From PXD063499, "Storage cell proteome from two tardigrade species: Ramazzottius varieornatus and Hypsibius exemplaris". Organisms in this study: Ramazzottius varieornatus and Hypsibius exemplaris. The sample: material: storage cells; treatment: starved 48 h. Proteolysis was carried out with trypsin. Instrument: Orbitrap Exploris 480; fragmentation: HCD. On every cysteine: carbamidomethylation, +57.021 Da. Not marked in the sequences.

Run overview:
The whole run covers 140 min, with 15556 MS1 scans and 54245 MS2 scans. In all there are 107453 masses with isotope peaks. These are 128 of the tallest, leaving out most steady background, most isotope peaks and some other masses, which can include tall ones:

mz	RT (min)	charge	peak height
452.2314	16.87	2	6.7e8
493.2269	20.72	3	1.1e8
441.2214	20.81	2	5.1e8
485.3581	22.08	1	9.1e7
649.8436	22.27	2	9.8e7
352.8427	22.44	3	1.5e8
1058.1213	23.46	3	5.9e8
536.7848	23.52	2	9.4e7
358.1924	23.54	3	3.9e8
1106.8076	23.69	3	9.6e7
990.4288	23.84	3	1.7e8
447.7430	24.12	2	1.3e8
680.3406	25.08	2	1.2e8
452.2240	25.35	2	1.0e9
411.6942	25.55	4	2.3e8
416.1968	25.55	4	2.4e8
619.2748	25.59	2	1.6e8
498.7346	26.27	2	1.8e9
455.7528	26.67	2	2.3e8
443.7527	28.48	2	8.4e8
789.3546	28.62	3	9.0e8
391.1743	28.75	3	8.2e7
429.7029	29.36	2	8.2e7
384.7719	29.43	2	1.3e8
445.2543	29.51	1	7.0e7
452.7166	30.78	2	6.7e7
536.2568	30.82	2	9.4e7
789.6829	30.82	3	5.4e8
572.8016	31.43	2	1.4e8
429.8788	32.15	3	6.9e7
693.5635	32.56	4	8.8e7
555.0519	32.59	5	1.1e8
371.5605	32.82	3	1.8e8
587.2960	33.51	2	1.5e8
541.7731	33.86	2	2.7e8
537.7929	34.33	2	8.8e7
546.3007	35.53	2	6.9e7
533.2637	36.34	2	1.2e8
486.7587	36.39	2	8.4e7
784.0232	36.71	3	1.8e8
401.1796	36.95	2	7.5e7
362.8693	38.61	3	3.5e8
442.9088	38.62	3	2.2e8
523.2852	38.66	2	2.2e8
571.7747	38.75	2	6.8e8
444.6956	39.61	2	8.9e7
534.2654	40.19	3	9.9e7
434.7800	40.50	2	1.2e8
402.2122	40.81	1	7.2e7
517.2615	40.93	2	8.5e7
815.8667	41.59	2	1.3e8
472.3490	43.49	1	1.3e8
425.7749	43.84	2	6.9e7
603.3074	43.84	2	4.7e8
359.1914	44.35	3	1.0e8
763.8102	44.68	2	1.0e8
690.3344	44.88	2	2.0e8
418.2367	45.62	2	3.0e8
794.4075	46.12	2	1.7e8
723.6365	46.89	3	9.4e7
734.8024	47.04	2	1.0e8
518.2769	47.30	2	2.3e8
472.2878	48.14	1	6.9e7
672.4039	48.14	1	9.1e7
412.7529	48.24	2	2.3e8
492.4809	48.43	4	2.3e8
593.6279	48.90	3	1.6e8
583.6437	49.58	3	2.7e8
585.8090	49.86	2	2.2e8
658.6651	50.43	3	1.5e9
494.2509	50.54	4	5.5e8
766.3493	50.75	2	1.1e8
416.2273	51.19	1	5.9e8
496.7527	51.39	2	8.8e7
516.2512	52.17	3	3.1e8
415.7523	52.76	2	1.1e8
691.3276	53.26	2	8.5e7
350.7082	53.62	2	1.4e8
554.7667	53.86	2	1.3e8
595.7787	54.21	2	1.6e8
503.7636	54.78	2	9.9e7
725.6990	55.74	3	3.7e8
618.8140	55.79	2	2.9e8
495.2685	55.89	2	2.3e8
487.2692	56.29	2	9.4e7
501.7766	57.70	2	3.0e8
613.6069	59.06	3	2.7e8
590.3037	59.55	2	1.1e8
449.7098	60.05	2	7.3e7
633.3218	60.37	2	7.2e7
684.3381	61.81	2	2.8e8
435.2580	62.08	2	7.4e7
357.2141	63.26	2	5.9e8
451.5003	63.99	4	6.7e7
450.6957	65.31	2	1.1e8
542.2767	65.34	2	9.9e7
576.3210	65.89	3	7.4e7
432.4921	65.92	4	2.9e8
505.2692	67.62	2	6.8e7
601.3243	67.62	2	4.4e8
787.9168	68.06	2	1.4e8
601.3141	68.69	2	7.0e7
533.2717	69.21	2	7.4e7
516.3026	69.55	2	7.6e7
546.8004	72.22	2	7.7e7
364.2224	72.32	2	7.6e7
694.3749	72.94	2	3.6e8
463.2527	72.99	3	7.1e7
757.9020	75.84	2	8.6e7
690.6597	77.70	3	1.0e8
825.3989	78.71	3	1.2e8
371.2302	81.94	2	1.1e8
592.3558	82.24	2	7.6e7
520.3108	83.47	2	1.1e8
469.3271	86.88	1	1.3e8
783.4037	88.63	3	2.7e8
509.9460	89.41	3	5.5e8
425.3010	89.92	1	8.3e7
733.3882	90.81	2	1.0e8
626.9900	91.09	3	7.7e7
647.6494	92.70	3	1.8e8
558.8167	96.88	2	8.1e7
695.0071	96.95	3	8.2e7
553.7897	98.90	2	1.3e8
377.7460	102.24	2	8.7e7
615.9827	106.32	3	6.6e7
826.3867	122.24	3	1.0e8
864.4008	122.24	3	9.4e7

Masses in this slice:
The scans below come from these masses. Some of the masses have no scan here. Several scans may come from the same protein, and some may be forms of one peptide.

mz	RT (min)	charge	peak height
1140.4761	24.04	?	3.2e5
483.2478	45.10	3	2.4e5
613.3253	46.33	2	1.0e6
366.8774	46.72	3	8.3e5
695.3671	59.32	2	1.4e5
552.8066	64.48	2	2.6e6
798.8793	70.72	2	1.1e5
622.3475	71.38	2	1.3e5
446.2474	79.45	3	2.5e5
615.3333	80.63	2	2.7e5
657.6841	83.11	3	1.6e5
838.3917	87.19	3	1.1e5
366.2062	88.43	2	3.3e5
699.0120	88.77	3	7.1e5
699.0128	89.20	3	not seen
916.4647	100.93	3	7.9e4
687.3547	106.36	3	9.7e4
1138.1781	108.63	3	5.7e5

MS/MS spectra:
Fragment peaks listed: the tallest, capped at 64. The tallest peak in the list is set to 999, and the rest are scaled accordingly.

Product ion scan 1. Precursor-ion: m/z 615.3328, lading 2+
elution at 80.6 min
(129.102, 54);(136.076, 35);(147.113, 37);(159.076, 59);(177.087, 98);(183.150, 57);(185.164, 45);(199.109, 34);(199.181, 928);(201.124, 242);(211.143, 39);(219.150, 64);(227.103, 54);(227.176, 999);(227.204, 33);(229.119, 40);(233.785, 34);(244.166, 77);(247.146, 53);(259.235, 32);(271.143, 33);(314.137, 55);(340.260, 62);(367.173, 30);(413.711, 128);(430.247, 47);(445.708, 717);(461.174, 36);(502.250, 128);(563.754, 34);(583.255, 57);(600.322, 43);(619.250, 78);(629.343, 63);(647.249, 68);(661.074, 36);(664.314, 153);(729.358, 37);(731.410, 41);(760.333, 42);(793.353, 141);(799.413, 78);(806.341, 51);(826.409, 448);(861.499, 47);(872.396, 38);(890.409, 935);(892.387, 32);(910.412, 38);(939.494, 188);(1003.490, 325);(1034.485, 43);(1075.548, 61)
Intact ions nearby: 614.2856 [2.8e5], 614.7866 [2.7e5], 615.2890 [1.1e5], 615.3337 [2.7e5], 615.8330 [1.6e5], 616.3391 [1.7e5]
Peak annotations:
| m/z | ion |
|---|---|
| 147.113 | y1 |
| 244.166 | y2 |
| 430.247 | y3 |
| 664.314 | y5 |
| 793.353 | y6 |
| 890.409 | y7 |
| 445.708 | y7++ |
| 1003.490 | y8 |
| 502.250 | y8++ |
| 227.176 | b2 |
| 340.260 | b3 |
| 129.102 | y1-H2O |
| 729.358 | y6-CH4SO |
| 826.409 | y7-CH4SO |
| 872.396 | y7-H2O |
| 413.711 | y7-CH4SO++ |
| 939.494 | y8-CH4SO |
| 199.181 | a2 |
| 183.150 | internal-LP-CO |
| 199.109 | internal-PE-CO |
| 211.143 | internal-LP |
| 227.103 | internal-PE |
| 314.137 | internal-PES |
| 461.174 | internal-PESM[Oxidation] |
| 647.249 | internal-PESM[Oxidation]W |
Potential peptides:
1. IILPESM[Oxidation]WPK: 99%

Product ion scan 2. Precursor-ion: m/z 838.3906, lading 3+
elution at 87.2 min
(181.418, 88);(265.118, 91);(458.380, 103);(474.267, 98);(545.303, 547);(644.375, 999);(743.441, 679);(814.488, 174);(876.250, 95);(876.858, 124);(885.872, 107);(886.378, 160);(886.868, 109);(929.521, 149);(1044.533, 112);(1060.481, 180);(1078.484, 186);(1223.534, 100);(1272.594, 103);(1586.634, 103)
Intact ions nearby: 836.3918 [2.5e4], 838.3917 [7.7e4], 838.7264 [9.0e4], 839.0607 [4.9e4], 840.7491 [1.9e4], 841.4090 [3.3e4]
Peak annotations:
| m/z | ion |
|---|---|
| 474.267 | y4 |
| 545.303 | y5 |
| 644.375 | y6 |
| 743.441 | y7 |
| 814.488 | y8 |
| 1272.594 | y12 |
| 1078.484 | b9 |
| 885.872 | b15++ |
| 1060.481 | b9-H2O |
| 1223.534 | b10-H2O |
| 876.858 | b15-H2O++ |
| 265.118 | a2 |
| 886.378 | b15++ 13C |
Potential peptides:
1. EYGLYHSDLYNDDNAVVAEAVR: 90%

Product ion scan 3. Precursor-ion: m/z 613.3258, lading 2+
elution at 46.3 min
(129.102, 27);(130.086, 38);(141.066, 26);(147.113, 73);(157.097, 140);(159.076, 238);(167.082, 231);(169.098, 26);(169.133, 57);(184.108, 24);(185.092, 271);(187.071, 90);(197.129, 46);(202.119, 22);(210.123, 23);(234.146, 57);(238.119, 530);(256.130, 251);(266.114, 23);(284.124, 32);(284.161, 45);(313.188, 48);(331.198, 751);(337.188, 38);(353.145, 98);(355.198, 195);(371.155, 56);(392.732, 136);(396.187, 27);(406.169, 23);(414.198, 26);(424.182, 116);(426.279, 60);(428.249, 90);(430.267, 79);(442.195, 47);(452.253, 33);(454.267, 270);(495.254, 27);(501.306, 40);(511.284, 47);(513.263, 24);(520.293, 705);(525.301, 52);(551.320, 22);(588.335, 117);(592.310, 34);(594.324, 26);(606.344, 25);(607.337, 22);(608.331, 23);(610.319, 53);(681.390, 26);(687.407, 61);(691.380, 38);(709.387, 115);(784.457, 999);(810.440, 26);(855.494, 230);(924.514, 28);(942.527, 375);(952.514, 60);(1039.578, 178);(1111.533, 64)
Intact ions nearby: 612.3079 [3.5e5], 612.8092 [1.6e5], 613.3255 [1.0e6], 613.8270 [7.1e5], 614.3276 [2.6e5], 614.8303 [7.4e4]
Peak annotations:
| m/z | ion |
|---|---|
| 147.113 | y1 |
| 234.146 | y2 |
| 331.198 | y3 |
| 430.267 | y4 |
| 501.306 | y5 |
| 588.335 | y6 |
| 687.407 | y7 |
| 784.457 | y8 |
| 392.732 | y8++ |
| 855.494 | y9 |
| 428.249 | y9++ |
| 942.527 | y10 |
| 1039.578 | y11 |
| 520.293 | y11++ |
| 187.071 | b2 |
| 284.124 | b3 |
| 371.155 | b4 |
| 442.195 | b5 |
| 129.102 | y1-H2O |
| 130.086 | y1-NH3 |
| 313.188 | y3-H2O |
| 924.514 | y10-H2O |
| 511.284 | y11-H2O++ |
| 266.114 | b3-H2O |
| 353.145 | b4-H2O |
| 424.182 | b5-H2O |
| 159.076 | a2 |
| 256.130 | a3 |
| 414.198 | a5 |
| 157.097 | internal-PS-CO |
| 167.082 | internal-PS-H2O |
| 169.098 | internal-AP |
| 169.133 | internal-PV-CO |
| 185.092 | internal-PS |
| 197.129 | internal-PV |
| 284.161 | internal-PVS |
| 355.198 | internal-SAPV |
| 452.253 | internal-PSAPV |
| 454.267 | internal-PVSAV |
| 551.320 | internal-PVSAVP |
Potential peptides:
1. DAPSAPVSAVPSK: 99%

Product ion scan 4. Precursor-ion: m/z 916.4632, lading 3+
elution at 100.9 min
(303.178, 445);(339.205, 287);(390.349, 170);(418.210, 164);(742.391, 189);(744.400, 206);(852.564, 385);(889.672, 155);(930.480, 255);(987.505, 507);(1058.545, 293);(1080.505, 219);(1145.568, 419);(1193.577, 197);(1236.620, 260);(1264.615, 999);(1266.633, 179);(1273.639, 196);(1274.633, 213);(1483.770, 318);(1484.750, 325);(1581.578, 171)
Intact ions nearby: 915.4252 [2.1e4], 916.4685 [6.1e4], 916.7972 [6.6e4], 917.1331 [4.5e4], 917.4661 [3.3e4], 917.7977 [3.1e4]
Peak annotations:
| m/z | ion |
|---|---|
| 303.178 | y2 |
| 418.210 | y3 |
| 744.400 | y6 |
| 930.480 | y7 |
| 987.505 | y8 |
| 1058.545 | y9 |
| 1145.568 | y10 |
| 1273.639 | y11 |
| 1483.770 | y13 |
| 742.391 | y13++ |
| 1080.505 | b9 |
| 1193.577 | b10 |
| 1264.615 | b11 |
| 1236.620 | a11 |
| 339.205 | internal-PLQ |
| 1274.633 | y11 13C |
Potential peptides:
1. LSSEDRTQYLAPLQSAGWNLVDQR: 90%

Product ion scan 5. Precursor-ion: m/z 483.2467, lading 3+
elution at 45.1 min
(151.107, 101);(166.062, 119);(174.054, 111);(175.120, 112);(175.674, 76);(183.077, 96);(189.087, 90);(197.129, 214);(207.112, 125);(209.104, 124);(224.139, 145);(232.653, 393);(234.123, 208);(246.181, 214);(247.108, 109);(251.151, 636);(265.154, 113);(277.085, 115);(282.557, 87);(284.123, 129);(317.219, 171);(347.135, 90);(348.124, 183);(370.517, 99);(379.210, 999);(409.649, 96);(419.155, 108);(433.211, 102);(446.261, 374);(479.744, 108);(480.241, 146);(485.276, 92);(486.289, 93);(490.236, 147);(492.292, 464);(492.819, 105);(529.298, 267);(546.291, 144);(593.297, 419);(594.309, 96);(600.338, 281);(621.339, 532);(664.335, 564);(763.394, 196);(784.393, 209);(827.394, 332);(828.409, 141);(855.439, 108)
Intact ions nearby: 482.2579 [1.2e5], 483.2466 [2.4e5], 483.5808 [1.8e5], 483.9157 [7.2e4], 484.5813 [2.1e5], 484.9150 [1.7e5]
Peak annotations:
| m/z | ion |
|---|---|
| 246.181 | y2 |
| 317.219 | y3 |
| 446.261 | y4 |
| 593.297 | y5 |
| 664.335 | y6 |
| 827.394 | y7 |
| 251.151 | b2 |
| 379.210 | b3 |
| 492.292 | b4 |
| 621.339 | b5 |
| 784.393 | b6 |
| 855.439 | b7 |
| 529.298 | y5-CH4SO |
| 600.338 | y6-CH4SO |
| 763.394 | y7-CH4SO |
| 277.085 | internal-M[Oxidation]E |
| 348.124 | internal-AM[Oxidation]E |
Potential peptides:
1. IHQIEYAM[Oxidation]EAVK: 75%
2. LHQIEYAM[Oxidation]EAVK: 25%
I/L variants: identical fragment masses.

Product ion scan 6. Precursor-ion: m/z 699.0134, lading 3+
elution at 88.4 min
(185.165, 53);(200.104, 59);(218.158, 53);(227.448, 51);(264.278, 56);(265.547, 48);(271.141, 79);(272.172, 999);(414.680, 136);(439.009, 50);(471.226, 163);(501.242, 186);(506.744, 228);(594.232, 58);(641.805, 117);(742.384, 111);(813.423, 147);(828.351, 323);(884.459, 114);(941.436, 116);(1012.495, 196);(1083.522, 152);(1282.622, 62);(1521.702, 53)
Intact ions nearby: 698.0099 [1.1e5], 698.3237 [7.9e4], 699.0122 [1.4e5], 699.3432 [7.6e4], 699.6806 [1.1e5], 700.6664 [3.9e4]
Peak annotations:
| m/z | ion |
|---|---|
| 272.172 | y2 |
| 501.242 | y5 |
| 742.384 | y7 |
| 813.423 | y8 |
| 884.459 | y9 |
| 828.351 | b7 |
| 414.680 | b7++ |
| 941.436 | b8 |
| 471.226 | b8++ |
| 506.744 | b9++ |
| 1083.522 | b10 |
| 1282.622 | b12 |
| 641.805 | b12++ |
| 200.104 | internal-AQ |
| 271.141 | internal-AAQ |
Potential peptides:
1. HFTSPEELAAQAAQLGGDPR: 90%

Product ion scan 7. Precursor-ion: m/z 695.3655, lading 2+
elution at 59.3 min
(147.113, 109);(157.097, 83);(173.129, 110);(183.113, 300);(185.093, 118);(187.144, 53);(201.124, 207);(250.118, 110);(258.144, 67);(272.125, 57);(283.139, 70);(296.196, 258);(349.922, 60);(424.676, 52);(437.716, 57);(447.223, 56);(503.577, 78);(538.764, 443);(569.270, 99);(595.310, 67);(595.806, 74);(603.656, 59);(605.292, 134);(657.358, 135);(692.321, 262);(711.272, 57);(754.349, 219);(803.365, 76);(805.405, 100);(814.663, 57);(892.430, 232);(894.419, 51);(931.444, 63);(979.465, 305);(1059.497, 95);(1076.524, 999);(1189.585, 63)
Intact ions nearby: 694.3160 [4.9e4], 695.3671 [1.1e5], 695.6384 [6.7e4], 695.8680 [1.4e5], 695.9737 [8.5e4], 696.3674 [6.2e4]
Peak annotations:
| m/z | ion |
|---|---|
| 147.113 | y1 |
| 447.223 | y4 |
| 605.292 | y6 |
| 692.321 | y7 |
| 805.405 | y8 |
| 892.430 | y9 |
| 979.465 | y10 |
| 1076.524 | y11 |
| 538.764 | y11++ |
| 1189.585 | y12 |
| 595.310 | y12++ |
| 201.124 | b2 |
| 437.716 | y9-H2O++ |
| 1059.497 | y11-NH3 |
| 183.113 | b2-H2O |
| 296.196 | b3-H2O |
| 173.129 | a2 |
| 157.097 | internal-PS-CO |
| 185.093 | internal-PS |
| 258.144 | internal-LSG |
| 272.125 | internal-PSS |
Potential peptides:
1. VTLPSSLSGTNADK: 99%

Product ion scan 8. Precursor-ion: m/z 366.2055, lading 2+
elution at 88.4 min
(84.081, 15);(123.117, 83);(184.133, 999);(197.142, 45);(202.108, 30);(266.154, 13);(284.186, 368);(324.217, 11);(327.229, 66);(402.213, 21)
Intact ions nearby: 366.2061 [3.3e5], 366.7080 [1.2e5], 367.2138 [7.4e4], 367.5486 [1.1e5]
Peak annotations: no assignments
Potential peptides: unknown

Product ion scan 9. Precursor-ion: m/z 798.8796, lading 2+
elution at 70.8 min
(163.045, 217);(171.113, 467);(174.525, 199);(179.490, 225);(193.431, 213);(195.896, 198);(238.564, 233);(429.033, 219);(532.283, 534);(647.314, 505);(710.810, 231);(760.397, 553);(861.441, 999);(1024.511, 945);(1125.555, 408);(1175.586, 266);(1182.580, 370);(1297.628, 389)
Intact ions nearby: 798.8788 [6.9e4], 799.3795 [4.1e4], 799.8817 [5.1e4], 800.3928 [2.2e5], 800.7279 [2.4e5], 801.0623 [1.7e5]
Peak annotations:
| m/z | ion |
|---|---|
| 532.283 | y5 |
| 647.314 | y6 |
| 760.397 | y7 |
| 861.441 | y8 |
| 1024.511 | y9 |
| 1125.555 | y10 |
| 1182.580 | y11 |
| 171.113 | b2 |
Potential peptides:
1. GLEDGTYTIDGNSVR: 99%

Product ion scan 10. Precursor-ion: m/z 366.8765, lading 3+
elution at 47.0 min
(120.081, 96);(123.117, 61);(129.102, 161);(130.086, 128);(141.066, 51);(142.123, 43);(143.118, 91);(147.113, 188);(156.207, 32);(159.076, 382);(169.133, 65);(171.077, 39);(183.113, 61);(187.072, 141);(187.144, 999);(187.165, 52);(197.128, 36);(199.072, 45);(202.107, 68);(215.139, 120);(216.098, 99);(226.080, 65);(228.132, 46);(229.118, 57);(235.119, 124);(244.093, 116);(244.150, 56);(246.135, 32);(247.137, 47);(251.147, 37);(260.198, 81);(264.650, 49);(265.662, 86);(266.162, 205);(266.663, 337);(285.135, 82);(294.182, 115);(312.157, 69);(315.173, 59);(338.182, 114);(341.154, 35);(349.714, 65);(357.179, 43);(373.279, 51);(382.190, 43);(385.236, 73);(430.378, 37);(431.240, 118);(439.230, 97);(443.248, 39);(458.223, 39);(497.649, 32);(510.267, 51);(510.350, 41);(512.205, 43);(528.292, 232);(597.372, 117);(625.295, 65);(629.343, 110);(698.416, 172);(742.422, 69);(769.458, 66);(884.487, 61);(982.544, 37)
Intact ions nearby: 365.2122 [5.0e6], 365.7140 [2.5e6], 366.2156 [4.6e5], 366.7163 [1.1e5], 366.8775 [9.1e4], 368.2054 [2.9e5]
Peak annotations:
| m/z | ion |
|---|---|
| 147.113 | y1 |
| 260.198 | y2 |
| 373.279 | y3 |
| 187.144 | y3++ |
| 597.372 | y5 |
| 698.416 | y6 |
| 349.714 | y6++ |
| 769.458 | y7 |
| 385.236 | y7++ |
| 884.487 | y8 |
| 215.139 | b2 |
| 129.102 | y1-H2O |
| 130.086 | y1-NH3 |
| 197.128 | b2-H2O |
| 312.157 | b3-H2O |
| 338.182 | internal-SHL |
| 439.230 | internal-TSHL |
Potential peptides:
1. TLDATSHLLK: 99%

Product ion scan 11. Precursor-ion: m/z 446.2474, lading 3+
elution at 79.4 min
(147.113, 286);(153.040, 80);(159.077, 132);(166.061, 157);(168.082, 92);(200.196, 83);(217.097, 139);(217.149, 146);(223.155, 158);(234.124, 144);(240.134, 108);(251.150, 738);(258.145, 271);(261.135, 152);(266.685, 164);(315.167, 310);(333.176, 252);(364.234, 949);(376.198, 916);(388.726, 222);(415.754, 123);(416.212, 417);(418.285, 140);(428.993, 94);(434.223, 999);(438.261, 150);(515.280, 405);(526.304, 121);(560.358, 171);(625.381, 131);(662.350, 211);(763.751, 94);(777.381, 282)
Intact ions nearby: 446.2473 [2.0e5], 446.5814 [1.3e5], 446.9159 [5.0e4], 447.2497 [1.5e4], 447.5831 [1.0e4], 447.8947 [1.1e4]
Peak annotations: no assignments
Potential peptides: no peptide assigned

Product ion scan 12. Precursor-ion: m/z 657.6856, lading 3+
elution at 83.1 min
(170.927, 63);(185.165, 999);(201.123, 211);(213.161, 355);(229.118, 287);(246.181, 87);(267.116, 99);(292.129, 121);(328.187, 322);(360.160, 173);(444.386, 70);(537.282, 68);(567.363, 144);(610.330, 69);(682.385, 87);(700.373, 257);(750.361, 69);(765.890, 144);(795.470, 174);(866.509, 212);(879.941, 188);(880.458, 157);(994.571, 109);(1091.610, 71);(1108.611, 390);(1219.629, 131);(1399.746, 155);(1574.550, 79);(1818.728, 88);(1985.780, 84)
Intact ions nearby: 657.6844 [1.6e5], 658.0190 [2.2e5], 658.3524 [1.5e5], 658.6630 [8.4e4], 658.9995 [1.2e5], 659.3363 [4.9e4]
Peak annotations:
| m/z | ion |
|---|---|
| 246.181 | y2 |
| 567.363 | y5 |
| 682.385 | y6 |
| 795.470 | y7 |
| 866.509 | y8 |
| 994.571 | y9 |
| 1108.611 | y10 |
| 1399.746 | y12 |
| 700.373 | y12++ |
| 765.890 | y13++ |
| 879.941 | y15++ |
| 213.161 | b2 |
| 328.187 | b3 |
| 1219.629 | y11-NH3 |
| 610.330 | y11-NH3++ |
| 185.165 | a2 |
| 201.123 | internal-DL-CO |
| 229.118 | internal-DL |
| 292.129 | internal-YQ |
| 360.160 | internal-DLM |
Potential peptides:
1. LVDLMYQNQAIDHAIVK: 99%

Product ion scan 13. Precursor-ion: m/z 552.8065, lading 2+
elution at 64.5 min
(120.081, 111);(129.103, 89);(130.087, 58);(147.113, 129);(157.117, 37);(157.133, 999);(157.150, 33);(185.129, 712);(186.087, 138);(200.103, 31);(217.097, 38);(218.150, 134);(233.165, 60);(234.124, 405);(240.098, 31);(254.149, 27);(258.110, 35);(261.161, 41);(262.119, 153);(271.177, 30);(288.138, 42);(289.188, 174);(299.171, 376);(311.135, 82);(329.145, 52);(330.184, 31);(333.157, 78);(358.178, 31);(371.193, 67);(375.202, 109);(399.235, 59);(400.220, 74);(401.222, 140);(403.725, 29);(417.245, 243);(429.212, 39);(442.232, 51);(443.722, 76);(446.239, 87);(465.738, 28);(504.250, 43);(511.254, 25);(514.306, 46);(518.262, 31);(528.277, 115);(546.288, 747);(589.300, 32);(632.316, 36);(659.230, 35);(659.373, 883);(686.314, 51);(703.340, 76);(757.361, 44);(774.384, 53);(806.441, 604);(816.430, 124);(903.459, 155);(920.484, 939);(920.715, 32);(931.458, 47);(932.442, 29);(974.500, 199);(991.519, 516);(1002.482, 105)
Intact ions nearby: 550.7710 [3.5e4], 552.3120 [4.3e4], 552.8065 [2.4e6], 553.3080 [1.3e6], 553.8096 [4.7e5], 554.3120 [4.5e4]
Peak annotations:
| m/z | ion |
|---|---|
| 147.113 | y1 |
| 218.150 | y2 |
| 289.188 | y3 |
| 417.245 | y4 |
| 546.288 | y5 |
| 659.373 | y6 |
| 806.441 | y7 |
| 403.725 | y7++ |
| 920.484 | y8 |
| 991.519 | y9 |
| 185.129 | b2 |
| 299.171 | b3 |
| 446.239 | b4 |
| 816.430 | b7 |
| 129.103 | y1-H2O |
| 130.087 | y1-NH3 |
| 399.235 | y4-H2O |
| 400.220 | y4-NH3 |
| 528.277 | y5-H2O |
| 903.459 | y8-NH3 |
| 974.500 | y9-NH3 |
| 429.212 | b4-NH3 |
| 157.133 | a2 |
| 271.177 | a3 |
| 186.087 | internal-AN |
| 200.103 | internal-QA |
| 233.165 | internal-FI-CO |
| 234.124 | internal-NF-CO |
| 240.098 | internal-EQ-H2O |
| 258.110 | internal-EQ |
| 261.161 | internal-FI |
| 262.119 | internal-NF |
| 311.135 | internal-EQA-H2O |
| 329.145 | internal-EQA |
| 333.157 | internal-ANF |
| 371.193 | internal-IEQ |
| 375.202 | internal-NFI |
| 442.232 | internal-IEQA |
| 518.262 | internal-FIEQ |
| 120.081 | Imm-F |
Potential peptides:
1. LANFIEQAAK: 99%

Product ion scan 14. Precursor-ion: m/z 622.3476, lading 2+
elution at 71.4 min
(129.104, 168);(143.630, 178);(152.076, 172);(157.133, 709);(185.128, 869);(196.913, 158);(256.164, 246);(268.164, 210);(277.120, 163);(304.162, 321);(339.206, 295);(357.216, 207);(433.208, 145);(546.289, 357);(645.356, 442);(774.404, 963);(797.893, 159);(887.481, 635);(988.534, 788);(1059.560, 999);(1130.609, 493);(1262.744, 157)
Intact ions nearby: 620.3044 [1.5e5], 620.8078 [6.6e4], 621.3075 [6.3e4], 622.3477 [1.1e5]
Peak annotations:
| m/z | ion |
|---|---|
| 304.162 | y2 |
| 433.208 | y3 |
| 546.289 | y4 |
| 645.356 | y5 |
| 774.404 | y6 |
| 887.481 | y7 |
| 988.534 | y8 |
| 1059.560 | y9 |
| 1130.609 | y10 |
| 185.128 | b2 |
| 256.164 | b3 |
| 357.216 | b4 |
| 339.206 | b4-H2O |
| 157.133 | a2 |
Potential peptides:
1. IAATIEVIEER: 99%

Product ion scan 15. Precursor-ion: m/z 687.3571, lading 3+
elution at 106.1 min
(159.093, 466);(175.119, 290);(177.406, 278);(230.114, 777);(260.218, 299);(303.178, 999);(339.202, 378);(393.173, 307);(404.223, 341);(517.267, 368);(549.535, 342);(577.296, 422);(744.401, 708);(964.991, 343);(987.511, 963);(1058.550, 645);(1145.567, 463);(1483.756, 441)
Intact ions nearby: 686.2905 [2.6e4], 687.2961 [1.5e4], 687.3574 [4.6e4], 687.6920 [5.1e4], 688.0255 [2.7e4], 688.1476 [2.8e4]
Relative to scan 4, the neutral mass is about 687.32 Da lighter. Shared peaks include that scan's y2, y6, y8, y9, y10 and y13. Moved by the same mass: that scan's b11 to 577.296 (b5 here).
Peak annotations:
| m/z | ion |
|---|---|
| 175.119 | y1 |
| 303.178 | y2 |
| 517.267 | y4 |
| 744.401 | y6 |
| 987.511 | y8 |
| 1058.550 | y9 |
| 1145.567 | y10 |
| 1483.756 | y13 |
| 230.114 | b2 |
| 393.173 | b3 |
| 577.296 | b5 |
| 339.202 | internal-PLQ |
| 159.093 | Imm-W |
Potential peptides:
1. TQYLAPLQSAGWNLVDQR: 99%

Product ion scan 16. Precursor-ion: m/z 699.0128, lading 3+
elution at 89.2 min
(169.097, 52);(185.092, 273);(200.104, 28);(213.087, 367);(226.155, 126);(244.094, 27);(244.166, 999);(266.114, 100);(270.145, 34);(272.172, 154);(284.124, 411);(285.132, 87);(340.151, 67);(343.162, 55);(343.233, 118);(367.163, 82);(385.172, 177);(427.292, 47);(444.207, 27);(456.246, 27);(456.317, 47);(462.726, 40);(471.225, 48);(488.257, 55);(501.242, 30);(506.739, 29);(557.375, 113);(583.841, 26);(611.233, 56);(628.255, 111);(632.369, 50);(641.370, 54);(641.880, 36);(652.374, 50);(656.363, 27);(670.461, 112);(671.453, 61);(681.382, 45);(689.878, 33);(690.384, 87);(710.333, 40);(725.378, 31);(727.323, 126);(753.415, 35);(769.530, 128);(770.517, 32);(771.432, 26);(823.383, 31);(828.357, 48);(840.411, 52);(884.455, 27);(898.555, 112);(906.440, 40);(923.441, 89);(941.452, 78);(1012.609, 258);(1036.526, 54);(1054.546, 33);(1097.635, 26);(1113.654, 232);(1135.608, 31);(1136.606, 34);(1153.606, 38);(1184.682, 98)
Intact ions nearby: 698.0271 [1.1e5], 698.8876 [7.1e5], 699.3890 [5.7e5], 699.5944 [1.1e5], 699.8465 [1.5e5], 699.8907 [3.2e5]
Same precursor as scan 6. Shared peaks include scan 6's b7, b8, b8++, b9++, y2, y5 and y9.
Peak annotations:
| m/z | ion |
|---|---|
| 272.172 | y2 |
| 501.242 | y5 |
| 884.455 | y9 |
| 285.132 | b2 |
| 828.357 | b7 |
| 941.452 | b8 |
| 471.225 | b8++ |
| 506.739 | b9++ |
| 923.441 | b8-H2O |
Potential peptides:
1. HFTSPEELAAQAAQLGGDPR: 90%
Probable co-eluting peptide: DPATNEVITLVPK, 2+, precursor 698.89. Ions: b2 213.087, y2 244.166, b3 284.124, y3 343.233, b4 385.172, y4 456.317, b6 628.255, b7 727.323, b8 840.411, y8 898.555, y9 1012.609, b10 1054.546, y10 1113.654, b11 1153.606, y11 1184.682

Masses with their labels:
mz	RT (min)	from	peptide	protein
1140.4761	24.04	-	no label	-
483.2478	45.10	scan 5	IHQIEYAM[Oxidation]EAVK (I or L uncertain)	-
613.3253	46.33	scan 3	DAPSAPVSAVPSK	Casein kinase substrate phosphoprotein PP28 domain-containing protein (A0A1D1US22)
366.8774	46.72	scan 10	TLDATSHLLK	Dolichyl-diphosphooligosaccharide--protein glycosyltransferase subunit 1 (A0A1D1V443)
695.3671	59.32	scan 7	VTLPSSLSGTNADK	Dolichyl-diphosphooligosaccharide--protein glycosyltransferase subunit 1 (A0A1D1V443)
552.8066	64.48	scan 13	LANFIEQAAK	4a-hydroxytetrahydrobiopterin dehydratase (A0A1D1VAU2)
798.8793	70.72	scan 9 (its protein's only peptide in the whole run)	GLEDGTYTIDGNSVR	Integral membrane protein 2 (A0A1D1UJM2) (rests on one peptide)
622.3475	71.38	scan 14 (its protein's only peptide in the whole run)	IAATIEVIEER	Uncharacterized protein (A0A1D1VS31) (rests on one peptide)
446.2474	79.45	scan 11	no label	-
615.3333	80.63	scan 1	IILPESM[Oxidation]WPK	Cytochrome b-c1 complex subunit 7 (A0A1D1VVP4)
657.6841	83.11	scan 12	LVDLMYQNQAIDHAIVK	Dolichyl-diphosphooligosaccharide--protein glycosyltransferase subunit 1 (A0A1D1V443)
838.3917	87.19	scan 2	EYGLYHSDLYNDDNAVVAEAVR	Cytochrome b-c1 complex subunit 7 (A0A1D1VVP4)
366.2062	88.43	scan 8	no label	-
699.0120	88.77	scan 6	HFTSPEELAAQAAQLGGDPR	Casein kinase substrate phosphoprotein PP28 domain-containing protein (A0A1D1US22)
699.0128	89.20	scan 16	HFTSPEELAAQAAQLGGDPR	Casein kinase substrate phosphoprotein PP28 domain-containing protein (A0A1D1US22)
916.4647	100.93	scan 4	LSSEDRTQYLAPLQSAGWNLVDQR	4a-hydroxytetrahydrobiopterin dehydratase (A0A1D1VAU2)
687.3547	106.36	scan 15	TQYLAPLQSAGWNLVDQR	4a-hydroxytetrahydrobiopterin dehydratase (A0A1D1VAU2)
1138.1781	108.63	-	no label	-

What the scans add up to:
- Scans 1 and 2: 2 peptides of Cytochrome b-c1 complex subunit 7 (RvY_14614-1, A0A1D1VVP4). These scans cover residues 39-60 and 85-94 of its 123 residues.
- Scans 3, 6 and 16: 2 peptides of Casein kinase substrate phosphoprotein PP28 domain-containing protein (RvY_01564-1, A0A1D1US22). These scans cover residues 36-55 and 201-213 of its 214 residues.
- Scans 4, 13 and 15: 3 peptides of 4a-hydroxytetrahydrobiopterin dehydratase (RvY_09864-1, A0A1D1VAU2). These scans cover residues 61-84 and 145-154 of its 162 residues.
- Scans 7, 10 and 12: 3 peptides of Dolichyl-diphosphooligosaccharide--protein glycosyltransferase subunit 1 (RvY_05214-1, A0A1D1V443). These scans cover residues 38-47, 113-126 and 353-369 of its 467 residues.